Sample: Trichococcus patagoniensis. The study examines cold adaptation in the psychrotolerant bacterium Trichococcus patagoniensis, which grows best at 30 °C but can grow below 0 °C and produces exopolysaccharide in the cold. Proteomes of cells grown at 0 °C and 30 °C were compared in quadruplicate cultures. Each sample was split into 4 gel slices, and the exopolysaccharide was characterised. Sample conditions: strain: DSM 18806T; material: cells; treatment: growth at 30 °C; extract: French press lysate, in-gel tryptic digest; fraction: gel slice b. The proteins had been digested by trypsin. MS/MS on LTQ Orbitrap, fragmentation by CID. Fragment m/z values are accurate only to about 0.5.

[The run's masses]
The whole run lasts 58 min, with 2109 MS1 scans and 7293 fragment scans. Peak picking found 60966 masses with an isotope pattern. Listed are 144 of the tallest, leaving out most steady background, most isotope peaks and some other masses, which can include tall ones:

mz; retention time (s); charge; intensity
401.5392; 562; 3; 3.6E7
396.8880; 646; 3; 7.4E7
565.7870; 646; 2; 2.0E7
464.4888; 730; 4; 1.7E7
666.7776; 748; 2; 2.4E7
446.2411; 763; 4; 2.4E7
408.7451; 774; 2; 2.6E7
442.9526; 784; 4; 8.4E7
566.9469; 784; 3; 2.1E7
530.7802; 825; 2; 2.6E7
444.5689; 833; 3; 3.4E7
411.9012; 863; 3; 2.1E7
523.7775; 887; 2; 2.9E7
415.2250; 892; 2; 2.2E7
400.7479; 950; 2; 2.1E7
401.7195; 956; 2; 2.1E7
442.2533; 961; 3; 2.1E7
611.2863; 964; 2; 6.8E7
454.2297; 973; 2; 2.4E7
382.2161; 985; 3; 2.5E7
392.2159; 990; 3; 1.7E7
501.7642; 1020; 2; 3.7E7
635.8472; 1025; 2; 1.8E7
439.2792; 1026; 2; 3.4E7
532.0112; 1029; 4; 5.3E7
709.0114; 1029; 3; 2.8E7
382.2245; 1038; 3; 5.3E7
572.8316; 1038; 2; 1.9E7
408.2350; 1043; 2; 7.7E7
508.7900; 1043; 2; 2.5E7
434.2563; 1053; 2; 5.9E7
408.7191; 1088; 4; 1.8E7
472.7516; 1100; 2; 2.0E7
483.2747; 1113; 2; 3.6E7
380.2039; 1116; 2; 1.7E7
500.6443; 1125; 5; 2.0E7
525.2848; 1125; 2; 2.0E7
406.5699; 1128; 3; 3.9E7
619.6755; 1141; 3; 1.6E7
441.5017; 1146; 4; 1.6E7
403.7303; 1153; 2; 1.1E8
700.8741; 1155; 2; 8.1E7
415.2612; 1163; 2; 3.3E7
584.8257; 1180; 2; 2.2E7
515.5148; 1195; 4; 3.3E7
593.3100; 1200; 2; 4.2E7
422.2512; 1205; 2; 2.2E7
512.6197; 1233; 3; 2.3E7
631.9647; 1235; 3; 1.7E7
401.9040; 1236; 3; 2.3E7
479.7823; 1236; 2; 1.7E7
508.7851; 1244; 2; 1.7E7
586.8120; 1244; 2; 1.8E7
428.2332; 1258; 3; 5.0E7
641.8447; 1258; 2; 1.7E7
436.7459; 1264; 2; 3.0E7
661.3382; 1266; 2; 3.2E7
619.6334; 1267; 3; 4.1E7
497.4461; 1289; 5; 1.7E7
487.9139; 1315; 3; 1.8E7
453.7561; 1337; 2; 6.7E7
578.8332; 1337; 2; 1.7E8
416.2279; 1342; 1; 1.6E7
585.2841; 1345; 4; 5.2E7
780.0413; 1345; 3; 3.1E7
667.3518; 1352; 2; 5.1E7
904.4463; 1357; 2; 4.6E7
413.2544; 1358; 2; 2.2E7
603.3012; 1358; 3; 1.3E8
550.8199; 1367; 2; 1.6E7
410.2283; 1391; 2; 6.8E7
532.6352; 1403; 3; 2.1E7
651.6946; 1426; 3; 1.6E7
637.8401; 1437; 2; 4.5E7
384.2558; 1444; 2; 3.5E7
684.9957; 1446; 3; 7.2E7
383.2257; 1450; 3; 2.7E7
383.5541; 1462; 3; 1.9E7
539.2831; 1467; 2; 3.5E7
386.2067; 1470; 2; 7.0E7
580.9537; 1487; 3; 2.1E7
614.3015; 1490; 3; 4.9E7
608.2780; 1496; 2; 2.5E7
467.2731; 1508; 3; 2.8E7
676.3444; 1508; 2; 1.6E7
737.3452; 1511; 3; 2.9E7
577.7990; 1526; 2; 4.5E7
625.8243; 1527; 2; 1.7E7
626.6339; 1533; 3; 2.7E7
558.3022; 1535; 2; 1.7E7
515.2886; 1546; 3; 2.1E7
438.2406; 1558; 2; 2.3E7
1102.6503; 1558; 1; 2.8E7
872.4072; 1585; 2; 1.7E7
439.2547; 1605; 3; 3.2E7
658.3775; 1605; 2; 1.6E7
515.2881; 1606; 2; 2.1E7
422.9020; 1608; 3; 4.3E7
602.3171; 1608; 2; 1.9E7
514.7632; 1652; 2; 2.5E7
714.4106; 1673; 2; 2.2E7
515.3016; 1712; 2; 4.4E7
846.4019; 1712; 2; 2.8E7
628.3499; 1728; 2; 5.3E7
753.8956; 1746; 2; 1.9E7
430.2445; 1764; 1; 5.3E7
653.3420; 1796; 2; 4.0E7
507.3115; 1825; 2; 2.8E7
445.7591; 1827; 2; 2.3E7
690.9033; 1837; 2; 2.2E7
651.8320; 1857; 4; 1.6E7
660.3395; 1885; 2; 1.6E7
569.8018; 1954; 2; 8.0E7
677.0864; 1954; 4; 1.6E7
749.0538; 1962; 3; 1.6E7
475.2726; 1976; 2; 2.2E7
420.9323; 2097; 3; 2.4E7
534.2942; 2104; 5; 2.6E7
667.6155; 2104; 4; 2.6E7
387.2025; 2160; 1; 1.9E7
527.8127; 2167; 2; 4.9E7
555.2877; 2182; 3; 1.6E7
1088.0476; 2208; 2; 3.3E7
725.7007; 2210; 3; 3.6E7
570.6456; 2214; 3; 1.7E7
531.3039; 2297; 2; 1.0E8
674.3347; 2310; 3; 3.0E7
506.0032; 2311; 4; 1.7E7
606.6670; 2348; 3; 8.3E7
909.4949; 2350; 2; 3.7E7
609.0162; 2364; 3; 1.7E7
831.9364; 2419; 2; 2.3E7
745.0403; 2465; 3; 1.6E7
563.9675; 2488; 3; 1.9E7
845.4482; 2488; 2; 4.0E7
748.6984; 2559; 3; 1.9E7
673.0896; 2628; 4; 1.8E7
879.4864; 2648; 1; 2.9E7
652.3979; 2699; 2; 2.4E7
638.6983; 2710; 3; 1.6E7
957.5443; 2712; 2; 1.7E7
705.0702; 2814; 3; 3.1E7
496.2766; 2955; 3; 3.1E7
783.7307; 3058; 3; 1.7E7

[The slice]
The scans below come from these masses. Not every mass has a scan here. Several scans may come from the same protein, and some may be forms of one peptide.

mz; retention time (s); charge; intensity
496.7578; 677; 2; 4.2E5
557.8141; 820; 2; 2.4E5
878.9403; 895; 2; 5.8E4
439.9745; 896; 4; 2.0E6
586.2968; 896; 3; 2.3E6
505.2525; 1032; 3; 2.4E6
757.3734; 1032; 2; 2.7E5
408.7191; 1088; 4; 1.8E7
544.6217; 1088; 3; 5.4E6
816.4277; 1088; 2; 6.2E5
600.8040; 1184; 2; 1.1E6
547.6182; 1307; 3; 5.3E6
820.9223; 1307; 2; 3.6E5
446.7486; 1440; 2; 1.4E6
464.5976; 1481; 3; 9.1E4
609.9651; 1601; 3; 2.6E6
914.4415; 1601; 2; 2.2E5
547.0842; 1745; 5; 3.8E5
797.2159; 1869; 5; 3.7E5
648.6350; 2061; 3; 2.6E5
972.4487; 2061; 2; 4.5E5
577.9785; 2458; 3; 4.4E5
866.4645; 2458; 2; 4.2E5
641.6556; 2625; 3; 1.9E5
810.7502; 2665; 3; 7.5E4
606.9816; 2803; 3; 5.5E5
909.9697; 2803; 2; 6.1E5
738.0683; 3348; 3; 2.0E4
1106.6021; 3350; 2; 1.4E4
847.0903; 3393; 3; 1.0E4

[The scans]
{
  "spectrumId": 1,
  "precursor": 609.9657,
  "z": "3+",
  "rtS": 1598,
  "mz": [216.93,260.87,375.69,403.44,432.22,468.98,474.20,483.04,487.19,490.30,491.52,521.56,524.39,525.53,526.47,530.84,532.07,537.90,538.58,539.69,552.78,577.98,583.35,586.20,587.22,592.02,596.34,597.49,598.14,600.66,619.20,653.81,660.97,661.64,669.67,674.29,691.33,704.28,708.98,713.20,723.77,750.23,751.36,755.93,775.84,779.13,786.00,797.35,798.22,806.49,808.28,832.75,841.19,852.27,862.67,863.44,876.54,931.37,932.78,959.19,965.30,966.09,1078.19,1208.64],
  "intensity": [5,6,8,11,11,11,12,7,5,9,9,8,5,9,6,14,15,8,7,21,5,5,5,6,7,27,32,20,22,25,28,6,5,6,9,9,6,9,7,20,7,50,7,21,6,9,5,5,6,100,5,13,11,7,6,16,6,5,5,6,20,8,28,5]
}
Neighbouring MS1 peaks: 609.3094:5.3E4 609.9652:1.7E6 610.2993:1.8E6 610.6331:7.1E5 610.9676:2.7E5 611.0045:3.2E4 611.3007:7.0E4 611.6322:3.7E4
Identified fragments: y5 490.30, y6 619.20, y7 750.23, y7 2+ 375.69, y8 863.44, y8 2+ 432.22, y10 2+ 552.78, y12 2+ 691.33, y13 2+ 755.93, y14 2+ 806.49, b2 216.93, b7 852.27, b8 965.30, b8 2+ 483.04, b9 2+ 539.69, b11 2+ 669.67, b12 2+ 713.20, b15 2+ 841.19, y14-H2O 2+ 797.35, b5-H2O 592.02, b8-H2O 2+ 474.20, b9-H2O 2+ 530.84, b10-H2O 2+ 596.34, b12-H2O 2+ 704.28, b15-NH3 2+ or b15-H2O 2+ 832.75, y7 isotope 751.36
Assignment: SETEYNKLLMESGAQK (0.99)

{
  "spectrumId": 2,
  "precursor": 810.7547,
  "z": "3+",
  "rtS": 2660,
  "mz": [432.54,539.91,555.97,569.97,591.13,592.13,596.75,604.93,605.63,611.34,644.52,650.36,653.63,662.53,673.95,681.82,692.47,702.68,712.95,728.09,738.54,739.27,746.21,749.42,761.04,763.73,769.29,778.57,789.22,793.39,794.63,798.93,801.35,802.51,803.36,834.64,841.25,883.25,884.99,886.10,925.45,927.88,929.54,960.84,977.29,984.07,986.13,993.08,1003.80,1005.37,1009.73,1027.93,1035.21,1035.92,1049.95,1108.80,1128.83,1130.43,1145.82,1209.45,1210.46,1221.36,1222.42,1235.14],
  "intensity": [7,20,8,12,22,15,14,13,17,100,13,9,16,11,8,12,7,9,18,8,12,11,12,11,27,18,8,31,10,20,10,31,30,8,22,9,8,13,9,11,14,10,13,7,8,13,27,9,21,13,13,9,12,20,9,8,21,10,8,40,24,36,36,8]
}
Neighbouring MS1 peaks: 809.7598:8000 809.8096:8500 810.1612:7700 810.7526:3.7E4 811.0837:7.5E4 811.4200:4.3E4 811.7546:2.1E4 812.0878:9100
Identified fragments: y7 789.22, y11 1221.36, y11 2+ 611.34, y20 2+ 1108.80, b11 1209.45, b11 2+ 605.63, b17 2+ 929.54, b18 2+ 986.13, b19 2+ 1035.92, b21 2+ 1128.83, b11 isotope 1210.46
Assignment: LTAIHQDILGFPDGYDTLVGER (0.99)

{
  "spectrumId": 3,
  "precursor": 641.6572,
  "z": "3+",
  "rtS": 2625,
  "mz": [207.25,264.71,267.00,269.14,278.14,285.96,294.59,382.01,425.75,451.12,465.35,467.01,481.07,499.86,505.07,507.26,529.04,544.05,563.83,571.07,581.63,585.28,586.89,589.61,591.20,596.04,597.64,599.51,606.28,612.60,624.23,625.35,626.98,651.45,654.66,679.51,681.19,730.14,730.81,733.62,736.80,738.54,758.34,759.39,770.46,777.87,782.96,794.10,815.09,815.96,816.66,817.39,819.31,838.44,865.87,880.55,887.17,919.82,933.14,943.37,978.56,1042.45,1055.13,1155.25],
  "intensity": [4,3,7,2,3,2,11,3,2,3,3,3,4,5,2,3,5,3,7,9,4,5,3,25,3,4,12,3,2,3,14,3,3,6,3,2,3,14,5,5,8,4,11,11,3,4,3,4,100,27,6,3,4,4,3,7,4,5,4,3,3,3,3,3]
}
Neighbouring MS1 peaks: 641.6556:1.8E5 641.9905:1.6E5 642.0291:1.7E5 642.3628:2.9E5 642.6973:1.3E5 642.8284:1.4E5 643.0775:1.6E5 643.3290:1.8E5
Identified fragments: y10 2+ 571.07, y13 2+ 730.14, y14 2+ 758.34, y15 2+ 815.09, b4 465.35
Assignment: YMLGPYGC(+57.02)LVATAIHEK (0.99)

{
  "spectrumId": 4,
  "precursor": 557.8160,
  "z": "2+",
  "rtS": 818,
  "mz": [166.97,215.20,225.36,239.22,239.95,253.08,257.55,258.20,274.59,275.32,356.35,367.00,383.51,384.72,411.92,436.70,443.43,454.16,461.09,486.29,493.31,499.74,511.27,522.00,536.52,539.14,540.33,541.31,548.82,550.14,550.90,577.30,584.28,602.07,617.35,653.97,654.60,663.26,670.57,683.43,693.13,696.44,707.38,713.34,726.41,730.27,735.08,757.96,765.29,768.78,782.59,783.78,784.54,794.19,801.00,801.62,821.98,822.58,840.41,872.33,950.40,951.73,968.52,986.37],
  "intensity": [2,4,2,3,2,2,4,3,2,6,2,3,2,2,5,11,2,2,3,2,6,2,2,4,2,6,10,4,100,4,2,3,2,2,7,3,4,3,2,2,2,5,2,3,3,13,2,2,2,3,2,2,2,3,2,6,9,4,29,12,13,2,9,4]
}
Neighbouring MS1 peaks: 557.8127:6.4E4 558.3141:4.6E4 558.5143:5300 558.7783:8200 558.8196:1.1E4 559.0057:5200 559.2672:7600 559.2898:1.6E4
Identified fragments: y2 275.32, y4 461.09, y5 617.35, y6 730.27, y7 801.62, y8 872.33, y8 2+ 436.70, y9 2+ 493.31, b6 654.60, b8 840.41, b9 968.52, y2-NH3 258.20, y6-NH3 713.34, y7-NH3 784.54, b8-H2O 822.58, b9-H2O 950.40, a2 215.20, precursor-H2O 2+ 548.82
Assignment: ELAAIRGEQK (0.99)

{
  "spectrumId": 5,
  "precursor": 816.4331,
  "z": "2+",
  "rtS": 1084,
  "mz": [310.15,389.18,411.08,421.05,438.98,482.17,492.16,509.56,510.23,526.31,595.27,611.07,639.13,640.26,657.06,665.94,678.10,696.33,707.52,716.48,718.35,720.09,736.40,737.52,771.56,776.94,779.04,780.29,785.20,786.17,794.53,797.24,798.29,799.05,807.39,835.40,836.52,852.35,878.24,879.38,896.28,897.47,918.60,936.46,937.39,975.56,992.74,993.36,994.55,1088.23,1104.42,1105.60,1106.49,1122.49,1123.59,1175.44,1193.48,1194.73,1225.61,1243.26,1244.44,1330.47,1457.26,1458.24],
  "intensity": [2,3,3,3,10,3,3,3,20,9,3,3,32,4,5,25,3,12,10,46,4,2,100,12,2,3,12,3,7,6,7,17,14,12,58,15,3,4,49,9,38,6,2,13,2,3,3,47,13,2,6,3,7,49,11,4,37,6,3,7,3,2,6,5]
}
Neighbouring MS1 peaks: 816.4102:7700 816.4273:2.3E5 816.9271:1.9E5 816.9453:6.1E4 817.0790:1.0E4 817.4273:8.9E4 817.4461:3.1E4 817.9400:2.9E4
Identified fragments: y3 389.18, y4 526.31, y6 736.40, y7 835.40, y8 936.46, y10 1122.49, y11 1193.48, y12 1330.47, y12 2+ 665.94, y13 2+ 716.48, b4 438.98, b5 510.23, b6 639.13, b7 696.33, b8 797.24, b9 896.28, b11 1106.49, y6-H2O 718.35, y10-H2O 1104.42, y11-H2O 1175.44, y13-H2O 2+ 707.52, b4-H2O 421.05, b5-H2O 492.16, b7-H2O 678.10, b8-H2O 779.04, b9-H2O 878.24, b12-H2O 1225.61, a4 411.08, a5 482.17, a6 611.07, y9 or b10 993.36, precursor-H2O 2+ 807.39, b6 isotope 640.26, y6 isotope 737.52, y7 isotope 836.52, b9-H2O isotope 879.38, b9 isotope 897.47, y8 isotope 937.39, y10 isotope 1123.59
Assignment: AETHAEGTVPLHTLR (0.99)

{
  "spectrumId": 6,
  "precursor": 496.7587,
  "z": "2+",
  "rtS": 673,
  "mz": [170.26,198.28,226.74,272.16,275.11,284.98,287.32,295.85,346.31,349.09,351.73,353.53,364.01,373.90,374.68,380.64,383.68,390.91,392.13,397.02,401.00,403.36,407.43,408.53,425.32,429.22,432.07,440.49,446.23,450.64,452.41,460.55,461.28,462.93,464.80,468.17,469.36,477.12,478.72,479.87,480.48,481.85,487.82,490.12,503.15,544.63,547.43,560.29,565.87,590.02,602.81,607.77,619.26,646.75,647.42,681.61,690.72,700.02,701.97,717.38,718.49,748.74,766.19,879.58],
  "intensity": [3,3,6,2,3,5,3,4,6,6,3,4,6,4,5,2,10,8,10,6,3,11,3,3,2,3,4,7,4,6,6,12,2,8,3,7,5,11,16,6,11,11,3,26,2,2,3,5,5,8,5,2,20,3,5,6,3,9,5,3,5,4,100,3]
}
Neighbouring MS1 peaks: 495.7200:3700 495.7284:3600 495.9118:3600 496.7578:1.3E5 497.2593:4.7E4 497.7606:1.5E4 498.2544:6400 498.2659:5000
Identified fragments: y2 275.11, y4 403.36, y5 490.12, y6 619.26, y7 766.19, y7 2+ 383.68, b4 503.15, b5 590.02, b7-H2O 700.02
Assignment: LLM(+15.99)ESGAQK (0.99)

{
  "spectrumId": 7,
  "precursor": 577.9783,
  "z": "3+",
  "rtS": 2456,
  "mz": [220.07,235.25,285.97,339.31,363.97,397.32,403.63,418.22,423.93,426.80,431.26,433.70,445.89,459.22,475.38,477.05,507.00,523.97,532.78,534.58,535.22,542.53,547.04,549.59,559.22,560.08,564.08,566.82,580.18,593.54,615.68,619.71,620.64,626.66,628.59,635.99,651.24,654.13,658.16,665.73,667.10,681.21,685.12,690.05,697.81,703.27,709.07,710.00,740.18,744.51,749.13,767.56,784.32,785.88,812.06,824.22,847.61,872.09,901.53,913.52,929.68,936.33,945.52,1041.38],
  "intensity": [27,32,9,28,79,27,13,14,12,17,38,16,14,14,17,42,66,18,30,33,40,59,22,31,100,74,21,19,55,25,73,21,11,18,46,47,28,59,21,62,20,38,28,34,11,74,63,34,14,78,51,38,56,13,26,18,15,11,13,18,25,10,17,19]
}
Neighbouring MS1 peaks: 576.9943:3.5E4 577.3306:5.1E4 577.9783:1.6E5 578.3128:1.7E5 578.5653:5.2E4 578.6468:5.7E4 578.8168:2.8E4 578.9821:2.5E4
Identified fragments: y11 2+ 628.59, y13 2+ 749.13, b3 363.97, b4 477.05, b11 2+ 635.99, b14-H2O 2+ 784.32, b8 2+ or b4-H2O 459.22, y10 2+ or b10 2+ 580.18, y12 2+ or y6-NH3 685.12
Assignment: AYELPVDEIQLNSIK (0.80)

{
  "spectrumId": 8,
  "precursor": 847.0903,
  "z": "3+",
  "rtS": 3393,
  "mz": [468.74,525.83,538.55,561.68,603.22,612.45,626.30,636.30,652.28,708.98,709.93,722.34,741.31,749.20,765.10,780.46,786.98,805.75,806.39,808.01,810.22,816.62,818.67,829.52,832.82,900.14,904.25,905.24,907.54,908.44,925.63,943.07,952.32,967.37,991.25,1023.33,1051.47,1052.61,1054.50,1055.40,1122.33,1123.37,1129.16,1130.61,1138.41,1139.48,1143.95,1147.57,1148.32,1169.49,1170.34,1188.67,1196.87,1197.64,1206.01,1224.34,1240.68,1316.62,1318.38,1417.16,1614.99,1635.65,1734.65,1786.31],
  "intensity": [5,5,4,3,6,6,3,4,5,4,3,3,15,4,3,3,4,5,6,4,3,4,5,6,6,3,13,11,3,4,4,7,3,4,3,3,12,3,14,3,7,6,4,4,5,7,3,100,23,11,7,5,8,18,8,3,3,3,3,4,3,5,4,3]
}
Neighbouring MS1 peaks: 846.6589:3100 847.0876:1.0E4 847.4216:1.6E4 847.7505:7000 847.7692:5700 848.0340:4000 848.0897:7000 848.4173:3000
Identified fragments: y5 636.30, y7 806.39, y8 907.54, y9 1054.50, y10 1169.49, y11 1316.62, y14 1635.65, y15 2+ 900.14, b6 626.30, b7 741.31, b8 904.25, b9 1051.47, b10 1122.33, b10 2+ 561.68, b11 2+ 612.45, b17 2+ 952.32, b20 2+ 1147.57, b21 2+ 1196.87, b9 isotope 1052.61, y9 isotope 1055.40, b10 isotope 1123.37, y10 isotope 1170.34
Assignment: RAETPADYFATFDFTGLFKDVK (0.99)

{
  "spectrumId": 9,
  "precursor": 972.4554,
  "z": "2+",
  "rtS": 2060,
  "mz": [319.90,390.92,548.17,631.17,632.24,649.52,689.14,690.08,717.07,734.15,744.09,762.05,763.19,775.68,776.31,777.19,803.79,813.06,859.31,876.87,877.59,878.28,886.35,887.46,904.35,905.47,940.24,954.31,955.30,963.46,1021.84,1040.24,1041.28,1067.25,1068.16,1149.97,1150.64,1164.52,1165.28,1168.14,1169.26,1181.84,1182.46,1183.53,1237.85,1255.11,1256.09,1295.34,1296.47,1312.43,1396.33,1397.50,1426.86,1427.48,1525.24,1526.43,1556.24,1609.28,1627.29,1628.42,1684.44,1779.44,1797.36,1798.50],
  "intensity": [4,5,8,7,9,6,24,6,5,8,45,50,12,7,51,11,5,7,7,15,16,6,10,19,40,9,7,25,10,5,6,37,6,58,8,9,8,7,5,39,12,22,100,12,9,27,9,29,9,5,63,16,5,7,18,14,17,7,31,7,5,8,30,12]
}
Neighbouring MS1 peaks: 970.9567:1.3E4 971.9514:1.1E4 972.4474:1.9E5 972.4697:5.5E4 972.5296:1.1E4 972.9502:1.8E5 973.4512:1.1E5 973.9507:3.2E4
Identified fragments: y6 632.24, y7 689.14, y8 776.31, y9 904.35, y10 1067.25, y11 1182.46, y12 1295.34, y13 1396.33, y14 1525.24, b3 319.90, b5 548.17, b7 762.05, b9 1040.24, b10 1168.14, b11 1255.11, b12 1312.43, b13 1427.48, b14 1556.24, b15 1627.29, b16 1684.44, b17 1797.36, y15-H2O 2+ 803.79, b6-H2O 631.17, b7-H2O 744.09, b8-H2O 859.31, b15-H2O 1609.28, b17-H2O 1779.44, a4 390.92, a7 734.15, precursor-H2O 2+ 963.46, y7 isotope 690.08, b7 isotope 763.19, y8 isotope 777.19, y9 isotope 905.47, b9 isotope 1041.28, y10 isotope 1068.16, b10 isotope 1169.26, y11 isotope 1183.53, b11 isotope 1256.09, y12 isotope 1296.47, y13 isotope 1397.50, y14 isotope 1526.43, b15 isotope 1628.42, b17 isotope 1798.50
Assignment: GFDVETLDYQSGDEAGIK (0.99)

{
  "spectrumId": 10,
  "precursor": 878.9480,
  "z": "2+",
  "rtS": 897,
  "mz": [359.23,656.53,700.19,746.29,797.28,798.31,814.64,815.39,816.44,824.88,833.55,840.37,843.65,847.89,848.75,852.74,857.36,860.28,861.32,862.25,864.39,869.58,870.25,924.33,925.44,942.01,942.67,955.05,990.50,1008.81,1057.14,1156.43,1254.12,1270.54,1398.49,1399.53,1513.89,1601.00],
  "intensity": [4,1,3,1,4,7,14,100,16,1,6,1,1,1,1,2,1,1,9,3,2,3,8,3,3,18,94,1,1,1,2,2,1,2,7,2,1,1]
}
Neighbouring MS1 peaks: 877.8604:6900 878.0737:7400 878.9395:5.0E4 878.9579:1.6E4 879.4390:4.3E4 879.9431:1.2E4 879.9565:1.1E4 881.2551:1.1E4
Identified fragments: y7 746.29, y9 942.67, y11 1156.43, y12 1270.54, y13 1398.49, b3 359.23, b6 700.19, b7 815.39, y9-H2O 924.33, b7-H2O 797.28, b7-NH3 798.31, b7 isotope 816.44, y13 isotope 1399.53
Assignment: SRDKNVDPVGTC(+57.02)VGPR (0.90)

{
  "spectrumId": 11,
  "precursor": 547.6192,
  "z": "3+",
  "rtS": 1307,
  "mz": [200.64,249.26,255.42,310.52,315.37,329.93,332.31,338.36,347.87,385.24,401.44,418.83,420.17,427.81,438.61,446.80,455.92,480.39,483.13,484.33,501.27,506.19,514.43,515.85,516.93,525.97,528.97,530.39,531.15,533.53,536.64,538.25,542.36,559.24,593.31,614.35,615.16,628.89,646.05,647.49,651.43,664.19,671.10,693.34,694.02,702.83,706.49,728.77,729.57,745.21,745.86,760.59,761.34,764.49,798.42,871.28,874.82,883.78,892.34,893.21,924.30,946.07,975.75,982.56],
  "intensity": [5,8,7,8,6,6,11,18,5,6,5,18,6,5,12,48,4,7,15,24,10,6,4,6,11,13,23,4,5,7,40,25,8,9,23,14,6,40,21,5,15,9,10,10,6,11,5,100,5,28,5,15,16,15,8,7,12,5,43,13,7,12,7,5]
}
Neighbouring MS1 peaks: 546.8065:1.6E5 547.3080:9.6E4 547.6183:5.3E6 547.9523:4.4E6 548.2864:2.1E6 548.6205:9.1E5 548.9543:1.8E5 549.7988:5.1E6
Identified fragments: y2 338.36, y9 2+ 501.27, y10 2+ 536.64, y11 2+ 593.31, y12 2+ 628.89, y14 2+ 728.77, y15 2+ 764.49, b4 385.24, y13 2+ or y6-NH3 693.34
Assignment: IAAEAIAGHPSAVDYR (0.99)

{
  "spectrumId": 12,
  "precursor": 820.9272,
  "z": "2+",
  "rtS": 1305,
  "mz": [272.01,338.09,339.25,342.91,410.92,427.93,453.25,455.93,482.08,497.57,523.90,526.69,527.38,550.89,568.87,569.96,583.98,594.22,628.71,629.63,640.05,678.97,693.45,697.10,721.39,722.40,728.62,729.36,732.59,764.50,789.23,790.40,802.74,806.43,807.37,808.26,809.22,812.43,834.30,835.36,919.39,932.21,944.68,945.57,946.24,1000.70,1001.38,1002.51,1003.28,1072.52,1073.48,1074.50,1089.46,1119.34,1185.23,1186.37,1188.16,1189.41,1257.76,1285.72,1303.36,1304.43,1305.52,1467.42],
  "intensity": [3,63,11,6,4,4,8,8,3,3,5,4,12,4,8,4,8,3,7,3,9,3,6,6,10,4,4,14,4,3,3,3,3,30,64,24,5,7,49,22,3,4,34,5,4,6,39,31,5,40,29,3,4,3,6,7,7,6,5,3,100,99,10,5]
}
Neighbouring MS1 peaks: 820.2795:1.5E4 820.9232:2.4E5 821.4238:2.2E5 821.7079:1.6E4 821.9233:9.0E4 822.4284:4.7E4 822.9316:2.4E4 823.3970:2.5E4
Same neutral mass as scan 11, in a different charge state and at about the same time. Shared peaks include scan 11's y2, y12 2+ and y15 2+.
Identified fragments: y2 338.09, y3 453.25, y7 807.37, y8 944.68, y9 1001.38, y10 1072.52, y12 2+ 628.71, y14 2+ 729.36, y15 2+ 764.50, b5 455.93, b7 640.05, b8 697.10, b9 834.30, b12 1089.46, b14 1303.36, y7-H2O 789.23, y7-NH3 790.40, b14-H2O 1285.72, y7 isotope 808.26, b9 isotope 835.36, y8 isotope 945.57, y9 isotope 1002.51, y10 isotope 1073.48, b14 isotope 1304.43
Assignment: IAAEAIAGHPSAVDYR (0.99)

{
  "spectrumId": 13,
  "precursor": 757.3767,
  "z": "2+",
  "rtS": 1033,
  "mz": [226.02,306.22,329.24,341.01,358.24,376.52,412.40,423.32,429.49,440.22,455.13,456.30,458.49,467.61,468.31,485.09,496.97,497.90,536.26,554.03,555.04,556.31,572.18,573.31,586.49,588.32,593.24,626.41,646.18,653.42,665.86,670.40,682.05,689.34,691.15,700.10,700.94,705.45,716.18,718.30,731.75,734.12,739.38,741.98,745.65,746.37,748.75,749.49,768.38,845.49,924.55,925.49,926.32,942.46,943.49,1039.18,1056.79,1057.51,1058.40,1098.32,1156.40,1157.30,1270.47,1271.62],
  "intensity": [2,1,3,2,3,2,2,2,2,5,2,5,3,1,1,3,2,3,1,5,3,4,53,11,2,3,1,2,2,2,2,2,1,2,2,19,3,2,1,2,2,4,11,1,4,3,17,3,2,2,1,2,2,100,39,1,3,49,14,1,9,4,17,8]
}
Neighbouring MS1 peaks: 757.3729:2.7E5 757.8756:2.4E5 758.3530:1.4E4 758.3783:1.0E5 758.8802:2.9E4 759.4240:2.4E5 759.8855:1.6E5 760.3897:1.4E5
Against scan 10, the neutral mass is about 243.14 Da lighter. Shared peaks include that scan's y7, y9, y11 and y12. Moved by the same mass: scan 10's b7 to 572.18 (b5 here).
Identified fragments: y3 329.24, y5 588.32, y7 746.37, y8 845.49, y8 2+ 423.32, y9 942.46, y10 1057.51, y11 1156.40, y12 1270.47, y13 2+ 700.10, b3 358.24, b5 572.18, b7 768.38, y9-NH3 925.49, b3-NH3 341.01, b4-NH3 440.22, b5 isotope 573.31, y9 isotope 943.49, y10 isotope 1058.40, y11 isotope 1157.30, y12 isotope 1271.62
Assignment: DKNVDPVGTC(+57.02)VGPR (0.99)

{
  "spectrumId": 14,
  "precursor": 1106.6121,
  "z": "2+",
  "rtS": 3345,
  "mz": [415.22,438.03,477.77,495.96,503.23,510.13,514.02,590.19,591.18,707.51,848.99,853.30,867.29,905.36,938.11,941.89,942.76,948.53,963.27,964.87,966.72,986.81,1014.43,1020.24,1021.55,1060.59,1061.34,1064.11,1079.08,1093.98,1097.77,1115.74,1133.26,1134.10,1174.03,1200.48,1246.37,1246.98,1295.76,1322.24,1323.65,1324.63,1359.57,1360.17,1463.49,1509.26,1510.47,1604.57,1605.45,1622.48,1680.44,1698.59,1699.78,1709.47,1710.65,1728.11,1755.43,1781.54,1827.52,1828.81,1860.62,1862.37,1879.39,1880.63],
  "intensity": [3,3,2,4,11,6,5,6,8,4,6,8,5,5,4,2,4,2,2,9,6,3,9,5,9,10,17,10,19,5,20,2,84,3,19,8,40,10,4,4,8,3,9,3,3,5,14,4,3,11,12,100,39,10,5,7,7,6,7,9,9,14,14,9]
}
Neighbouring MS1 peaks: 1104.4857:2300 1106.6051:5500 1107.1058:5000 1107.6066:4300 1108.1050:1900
Identified fragments: y5 503.23, y6 590.19, y10 1020.24, y11 1133.26, y12 1246.37, y13 1359.57, y16 1698.59, y17 1827.52, y18 2+ 964.87, y19 2+ 1014.43, b5 514.02, b8 853.30, b15 1622.48, b16 1709.47, b5-H2O 495.96, b10-H2O 1061.34, b15-H2O 1604.57, y11 isotope 1134.10, b15-H2O isotope 1605.45, y16 isotope 1699.78, b16 isotope 1710.65
Assignment: ALVTEPELLILDDSLSAVDAK (0.99)

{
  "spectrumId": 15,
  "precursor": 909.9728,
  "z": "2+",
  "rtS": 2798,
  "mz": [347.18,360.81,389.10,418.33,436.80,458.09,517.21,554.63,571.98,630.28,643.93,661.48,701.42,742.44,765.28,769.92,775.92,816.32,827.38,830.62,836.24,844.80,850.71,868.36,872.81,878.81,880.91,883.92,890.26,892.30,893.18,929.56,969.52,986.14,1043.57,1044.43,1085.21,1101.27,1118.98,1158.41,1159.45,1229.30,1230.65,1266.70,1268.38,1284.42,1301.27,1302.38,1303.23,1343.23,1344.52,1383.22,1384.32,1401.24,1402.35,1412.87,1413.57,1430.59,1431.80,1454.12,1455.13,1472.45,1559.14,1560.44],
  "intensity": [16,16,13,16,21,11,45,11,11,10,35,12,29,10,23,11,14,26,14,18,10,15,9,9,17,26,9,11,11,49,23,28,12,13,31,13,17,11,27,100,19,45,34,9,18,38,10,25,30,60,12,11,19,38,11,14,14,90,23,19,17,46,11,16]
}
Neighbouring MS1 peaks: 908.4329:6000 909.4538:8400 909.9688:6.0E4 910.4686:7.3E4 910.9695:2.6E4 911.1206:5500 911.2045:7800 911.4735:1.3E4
Identified fragments: y3 347.18, y4 418.33, y5 517.21, y6 630.28, y7 701.42, y8 816.32, y9 929.56, y10 1043.57, y11 1158.41, y12 1229.30, y13 1343.23, y14 1430.59, y15 2+ 765.28, b4 389.10, b8 775.92, b9 890.26, b13 1302.38, b14 1401.24, b15 1472.45, y14-NH3 1413.57, b5-H2O 458.09, b6-H2O 571.98, b11-NH3 1101.27, b13-H2O 1284.42, y10 isotope 1044.43, y11 isotope 1159.45, b14 isotope 1402.35
Assignment: GTMVSNADNLDAIVASLK (0.99)

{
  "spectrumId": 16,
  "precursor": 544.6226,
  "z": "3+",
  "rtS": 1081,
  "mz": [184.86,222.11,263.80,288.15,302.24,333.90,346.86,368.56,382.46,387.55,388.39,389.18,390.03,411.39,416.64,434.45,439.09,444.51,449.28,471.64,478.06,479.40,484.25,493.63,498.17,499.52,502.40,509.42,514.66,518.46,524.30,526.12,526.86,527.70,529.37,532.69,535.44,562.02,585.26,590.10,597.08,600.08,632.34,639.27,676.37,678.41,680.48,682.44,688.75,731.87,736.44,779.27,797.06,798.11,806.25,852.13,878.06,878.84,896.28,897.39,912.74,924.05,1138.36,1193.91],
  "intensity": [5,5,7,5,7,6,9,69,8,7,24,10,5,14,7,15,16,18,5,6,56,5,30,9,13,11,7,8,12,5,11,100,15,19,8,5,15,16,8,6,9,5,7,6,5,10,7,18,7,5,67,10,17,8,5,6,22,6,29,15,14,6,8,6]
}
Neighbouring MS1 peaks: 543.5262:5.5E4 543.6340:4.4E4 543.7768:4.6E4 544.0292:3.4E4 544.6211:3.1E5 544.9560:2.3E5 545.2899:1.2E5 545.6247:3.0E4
The same neutral mass as scan 5, at another charge and at about the same time. The peaks in common include scan 5's b4, b8, b9, y4 and y6.
Identified fragments: y2 288.15, y4 526.12, y4 2+ 263.80, y6 736.44, y6 2+ 368.56, y10 2+ 562.02, y11 2+ 597.08, y12 3+ 444.51, y13 3+ 478.06, b4 439.09, b8 797.06, b9 896.28, b8-H2O 779.27, b8 isotope 798.11, b9 isotope 897.39
Assignment: AETHAEGTVPLHTLR (0.99)

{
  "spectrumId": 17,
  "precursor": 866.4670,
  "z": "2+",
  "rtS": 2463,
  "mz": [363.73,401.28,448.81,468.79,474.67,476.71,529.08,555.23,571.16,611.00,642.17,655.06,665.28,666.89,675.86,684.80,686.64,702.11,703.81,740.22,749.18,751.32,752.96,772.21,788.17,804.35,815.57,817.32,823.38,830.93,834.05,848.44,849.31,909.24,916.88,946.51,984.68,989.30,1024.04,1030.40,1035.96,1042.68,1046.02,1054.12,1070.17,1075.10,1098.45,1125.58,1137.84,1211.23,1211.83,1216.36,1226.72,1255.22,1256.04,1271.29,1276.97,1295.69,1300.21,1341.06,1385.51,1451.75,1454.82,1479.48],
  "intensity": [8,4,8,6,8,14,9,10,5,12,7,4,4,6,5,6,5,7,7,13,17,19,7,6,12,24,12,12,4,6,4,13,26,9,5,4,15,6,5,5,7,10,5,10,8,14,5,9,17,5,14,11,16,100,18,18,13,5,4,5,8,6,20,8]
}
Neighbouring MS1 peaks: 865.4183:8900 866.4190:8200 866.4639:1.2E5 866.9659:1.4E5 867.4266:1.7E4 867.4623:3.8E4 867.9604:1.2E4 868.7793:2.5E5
Identified fragments: y6 702.11, y7 815.57, y11 1255.22, y12 2+ 684.80, y13 2+ 749.18, y14 2+ 830.93, b3 363.73, b7 788.17, b9 1030.40, b11 1271.29, b12 1385.51, b6-H2O 655.06, y11 isotope 1256.04
Assignment: AYELPVDEIQLNSIK (0.99)

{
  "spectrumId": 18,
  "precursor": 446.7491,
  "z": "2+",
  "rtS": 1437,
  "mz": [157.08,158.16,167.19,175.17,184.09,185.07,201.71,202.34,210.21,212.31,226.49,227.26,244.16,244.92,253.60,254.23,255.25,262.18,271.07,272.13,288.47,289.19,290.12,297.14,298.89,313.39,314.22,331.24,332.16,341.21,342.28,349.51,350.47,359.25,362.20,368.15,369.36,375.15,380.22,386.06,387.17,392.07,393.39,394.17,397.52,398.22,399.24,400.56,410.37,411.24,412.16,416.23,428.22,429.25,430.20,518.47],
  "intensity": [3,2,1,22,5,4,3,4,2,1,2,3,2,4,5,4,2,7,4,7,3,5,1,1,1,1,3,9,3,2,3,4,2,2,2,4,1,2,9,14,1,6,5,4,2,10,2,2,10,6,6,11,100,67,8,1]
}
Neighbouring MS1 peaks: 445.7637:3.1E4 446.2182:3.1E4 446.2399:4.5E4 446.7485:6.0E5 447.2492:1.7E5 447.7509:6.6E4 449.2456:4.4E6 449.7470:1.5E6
Identified fragments: none made
Assignment: not identified

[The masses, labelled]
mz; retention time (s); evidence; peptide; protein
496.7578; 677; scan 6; LLM(+15.99)ESGAQK; nusA
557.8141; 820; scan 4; ELAAIRGEQK; prfB
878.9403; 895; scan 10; SRDKNVDPVGTC(+57.02)VGPR; nusA
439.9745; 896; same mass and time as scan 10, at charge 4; SRDKNVDPVGTC(+57.02)VGPR; nusA
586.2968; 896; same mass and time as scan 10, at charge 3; SRDKNVDPVGTC(+57.02)VGPR; nusA
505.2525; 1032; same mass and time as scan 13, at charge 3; DKNVDPVGTC(+57.02)VGPR; nusA
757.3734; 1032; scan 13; DKNVDPVGTC(+57.02)VGPR; nusA
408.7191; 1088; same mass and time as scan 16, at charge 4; AETHAEGTVPLHTLR; rpsC
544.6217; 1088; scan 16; AETHAEGTVPLHTLR; rpsC
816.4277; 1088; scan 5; AETHAEGTVPLHTLR; rpsC
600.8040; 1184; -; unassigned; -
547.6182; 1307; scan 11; IAAEAIAGHPSAVDYR; Dihydrolipoyl dehydrogenase (A0A2T5IRC5)
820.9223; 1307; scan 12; IAAEAIAGHPSAVDYR; Dihydrolipoyl dehydrogenase (A0A2T5IRC5)
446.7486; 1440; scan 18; unassigned; -
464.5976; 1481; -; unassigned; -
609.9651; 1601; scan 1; SETEYNKLLMESGAQK; nusA
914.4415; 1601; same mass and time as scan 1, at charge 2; SETEYNKLLMESGAQK; nusA
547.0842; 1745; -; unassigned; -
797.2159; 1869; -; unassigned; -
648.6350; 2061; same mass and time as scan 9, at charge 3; GFDVETLDYQSGDEAGIK; prfB
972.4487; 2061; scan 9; GFDVETLDYQSGDEAGIK; prfB
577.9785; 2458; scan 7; AYELPVDEIQLNSIK (uncertain); carA, if the peptide is right
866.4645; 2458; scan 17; AYELPVDEIQLNSIK; carA
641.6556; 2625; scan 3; YMLGPYGC(+57.02)LVATAIHEK; Diaminopimelate decarboxylase (A0A2T5IL51)
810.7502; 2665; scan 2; LTAIHQDILGFPDGYDTLVGER; ATP-binding cassette subfamily B protein (A0A2T5IKA6)
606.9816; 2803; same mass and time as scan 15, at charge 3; GTMVSNADNLDAIVASLK; carA
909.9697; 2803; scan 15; GTMVSNADNLDAIVASLK; carA
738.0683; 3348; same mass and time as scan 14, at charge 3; ALVTEPELLILDDSLSAVDAK; ATP-binding cassette subfamily B protein (A0A2T5IKA6)
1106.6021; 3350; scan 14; ALVTEPELLILDDSLSAVDAK; ATP-binding cassette subfamily B protein (A0A2T5IKA6)
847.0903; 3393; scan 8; RAETPADYFATFDFTGLFKDVK; Diaminopimelate decarboxylase (A0A2T5IL51)

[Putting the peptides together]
- Scans 1, 6, 10 and 13: 4 peptides of Transcription termination/antitermination protein NusA (nusA, A0A2T5IK92). These scans cover residues 239-254 and 339-354 of its 433 residues.
- Scans 2 and 14: 2 peptides of ATP-binding cassette subfamily B protein (C8U37_10919, A0A2T5IKA6). These scans cover residues 449-470 and 487-507 of its 584 residues.
- Scans 3 and 8: 2 peptides of Diaminopimelate decarboxylase (C8U37_108119, A0A2T5IL51). These scans cover residues 276-292 and 400-421 of its 421 residues.
- Scans 4 and 9: 2 peptides of Peptide chain release factor 2 (prfB, A0A2T5IMI8). These scans cover residues 156-173 and 303-312 of its 368 residues.
- Scans 15 and 17: 2 peptides of Carbamoyl phosphate synthase small chain (carA, A0A2T5IN89). These scans cover residues 130-162 of its 366 residues. Scan 7 may belong here too.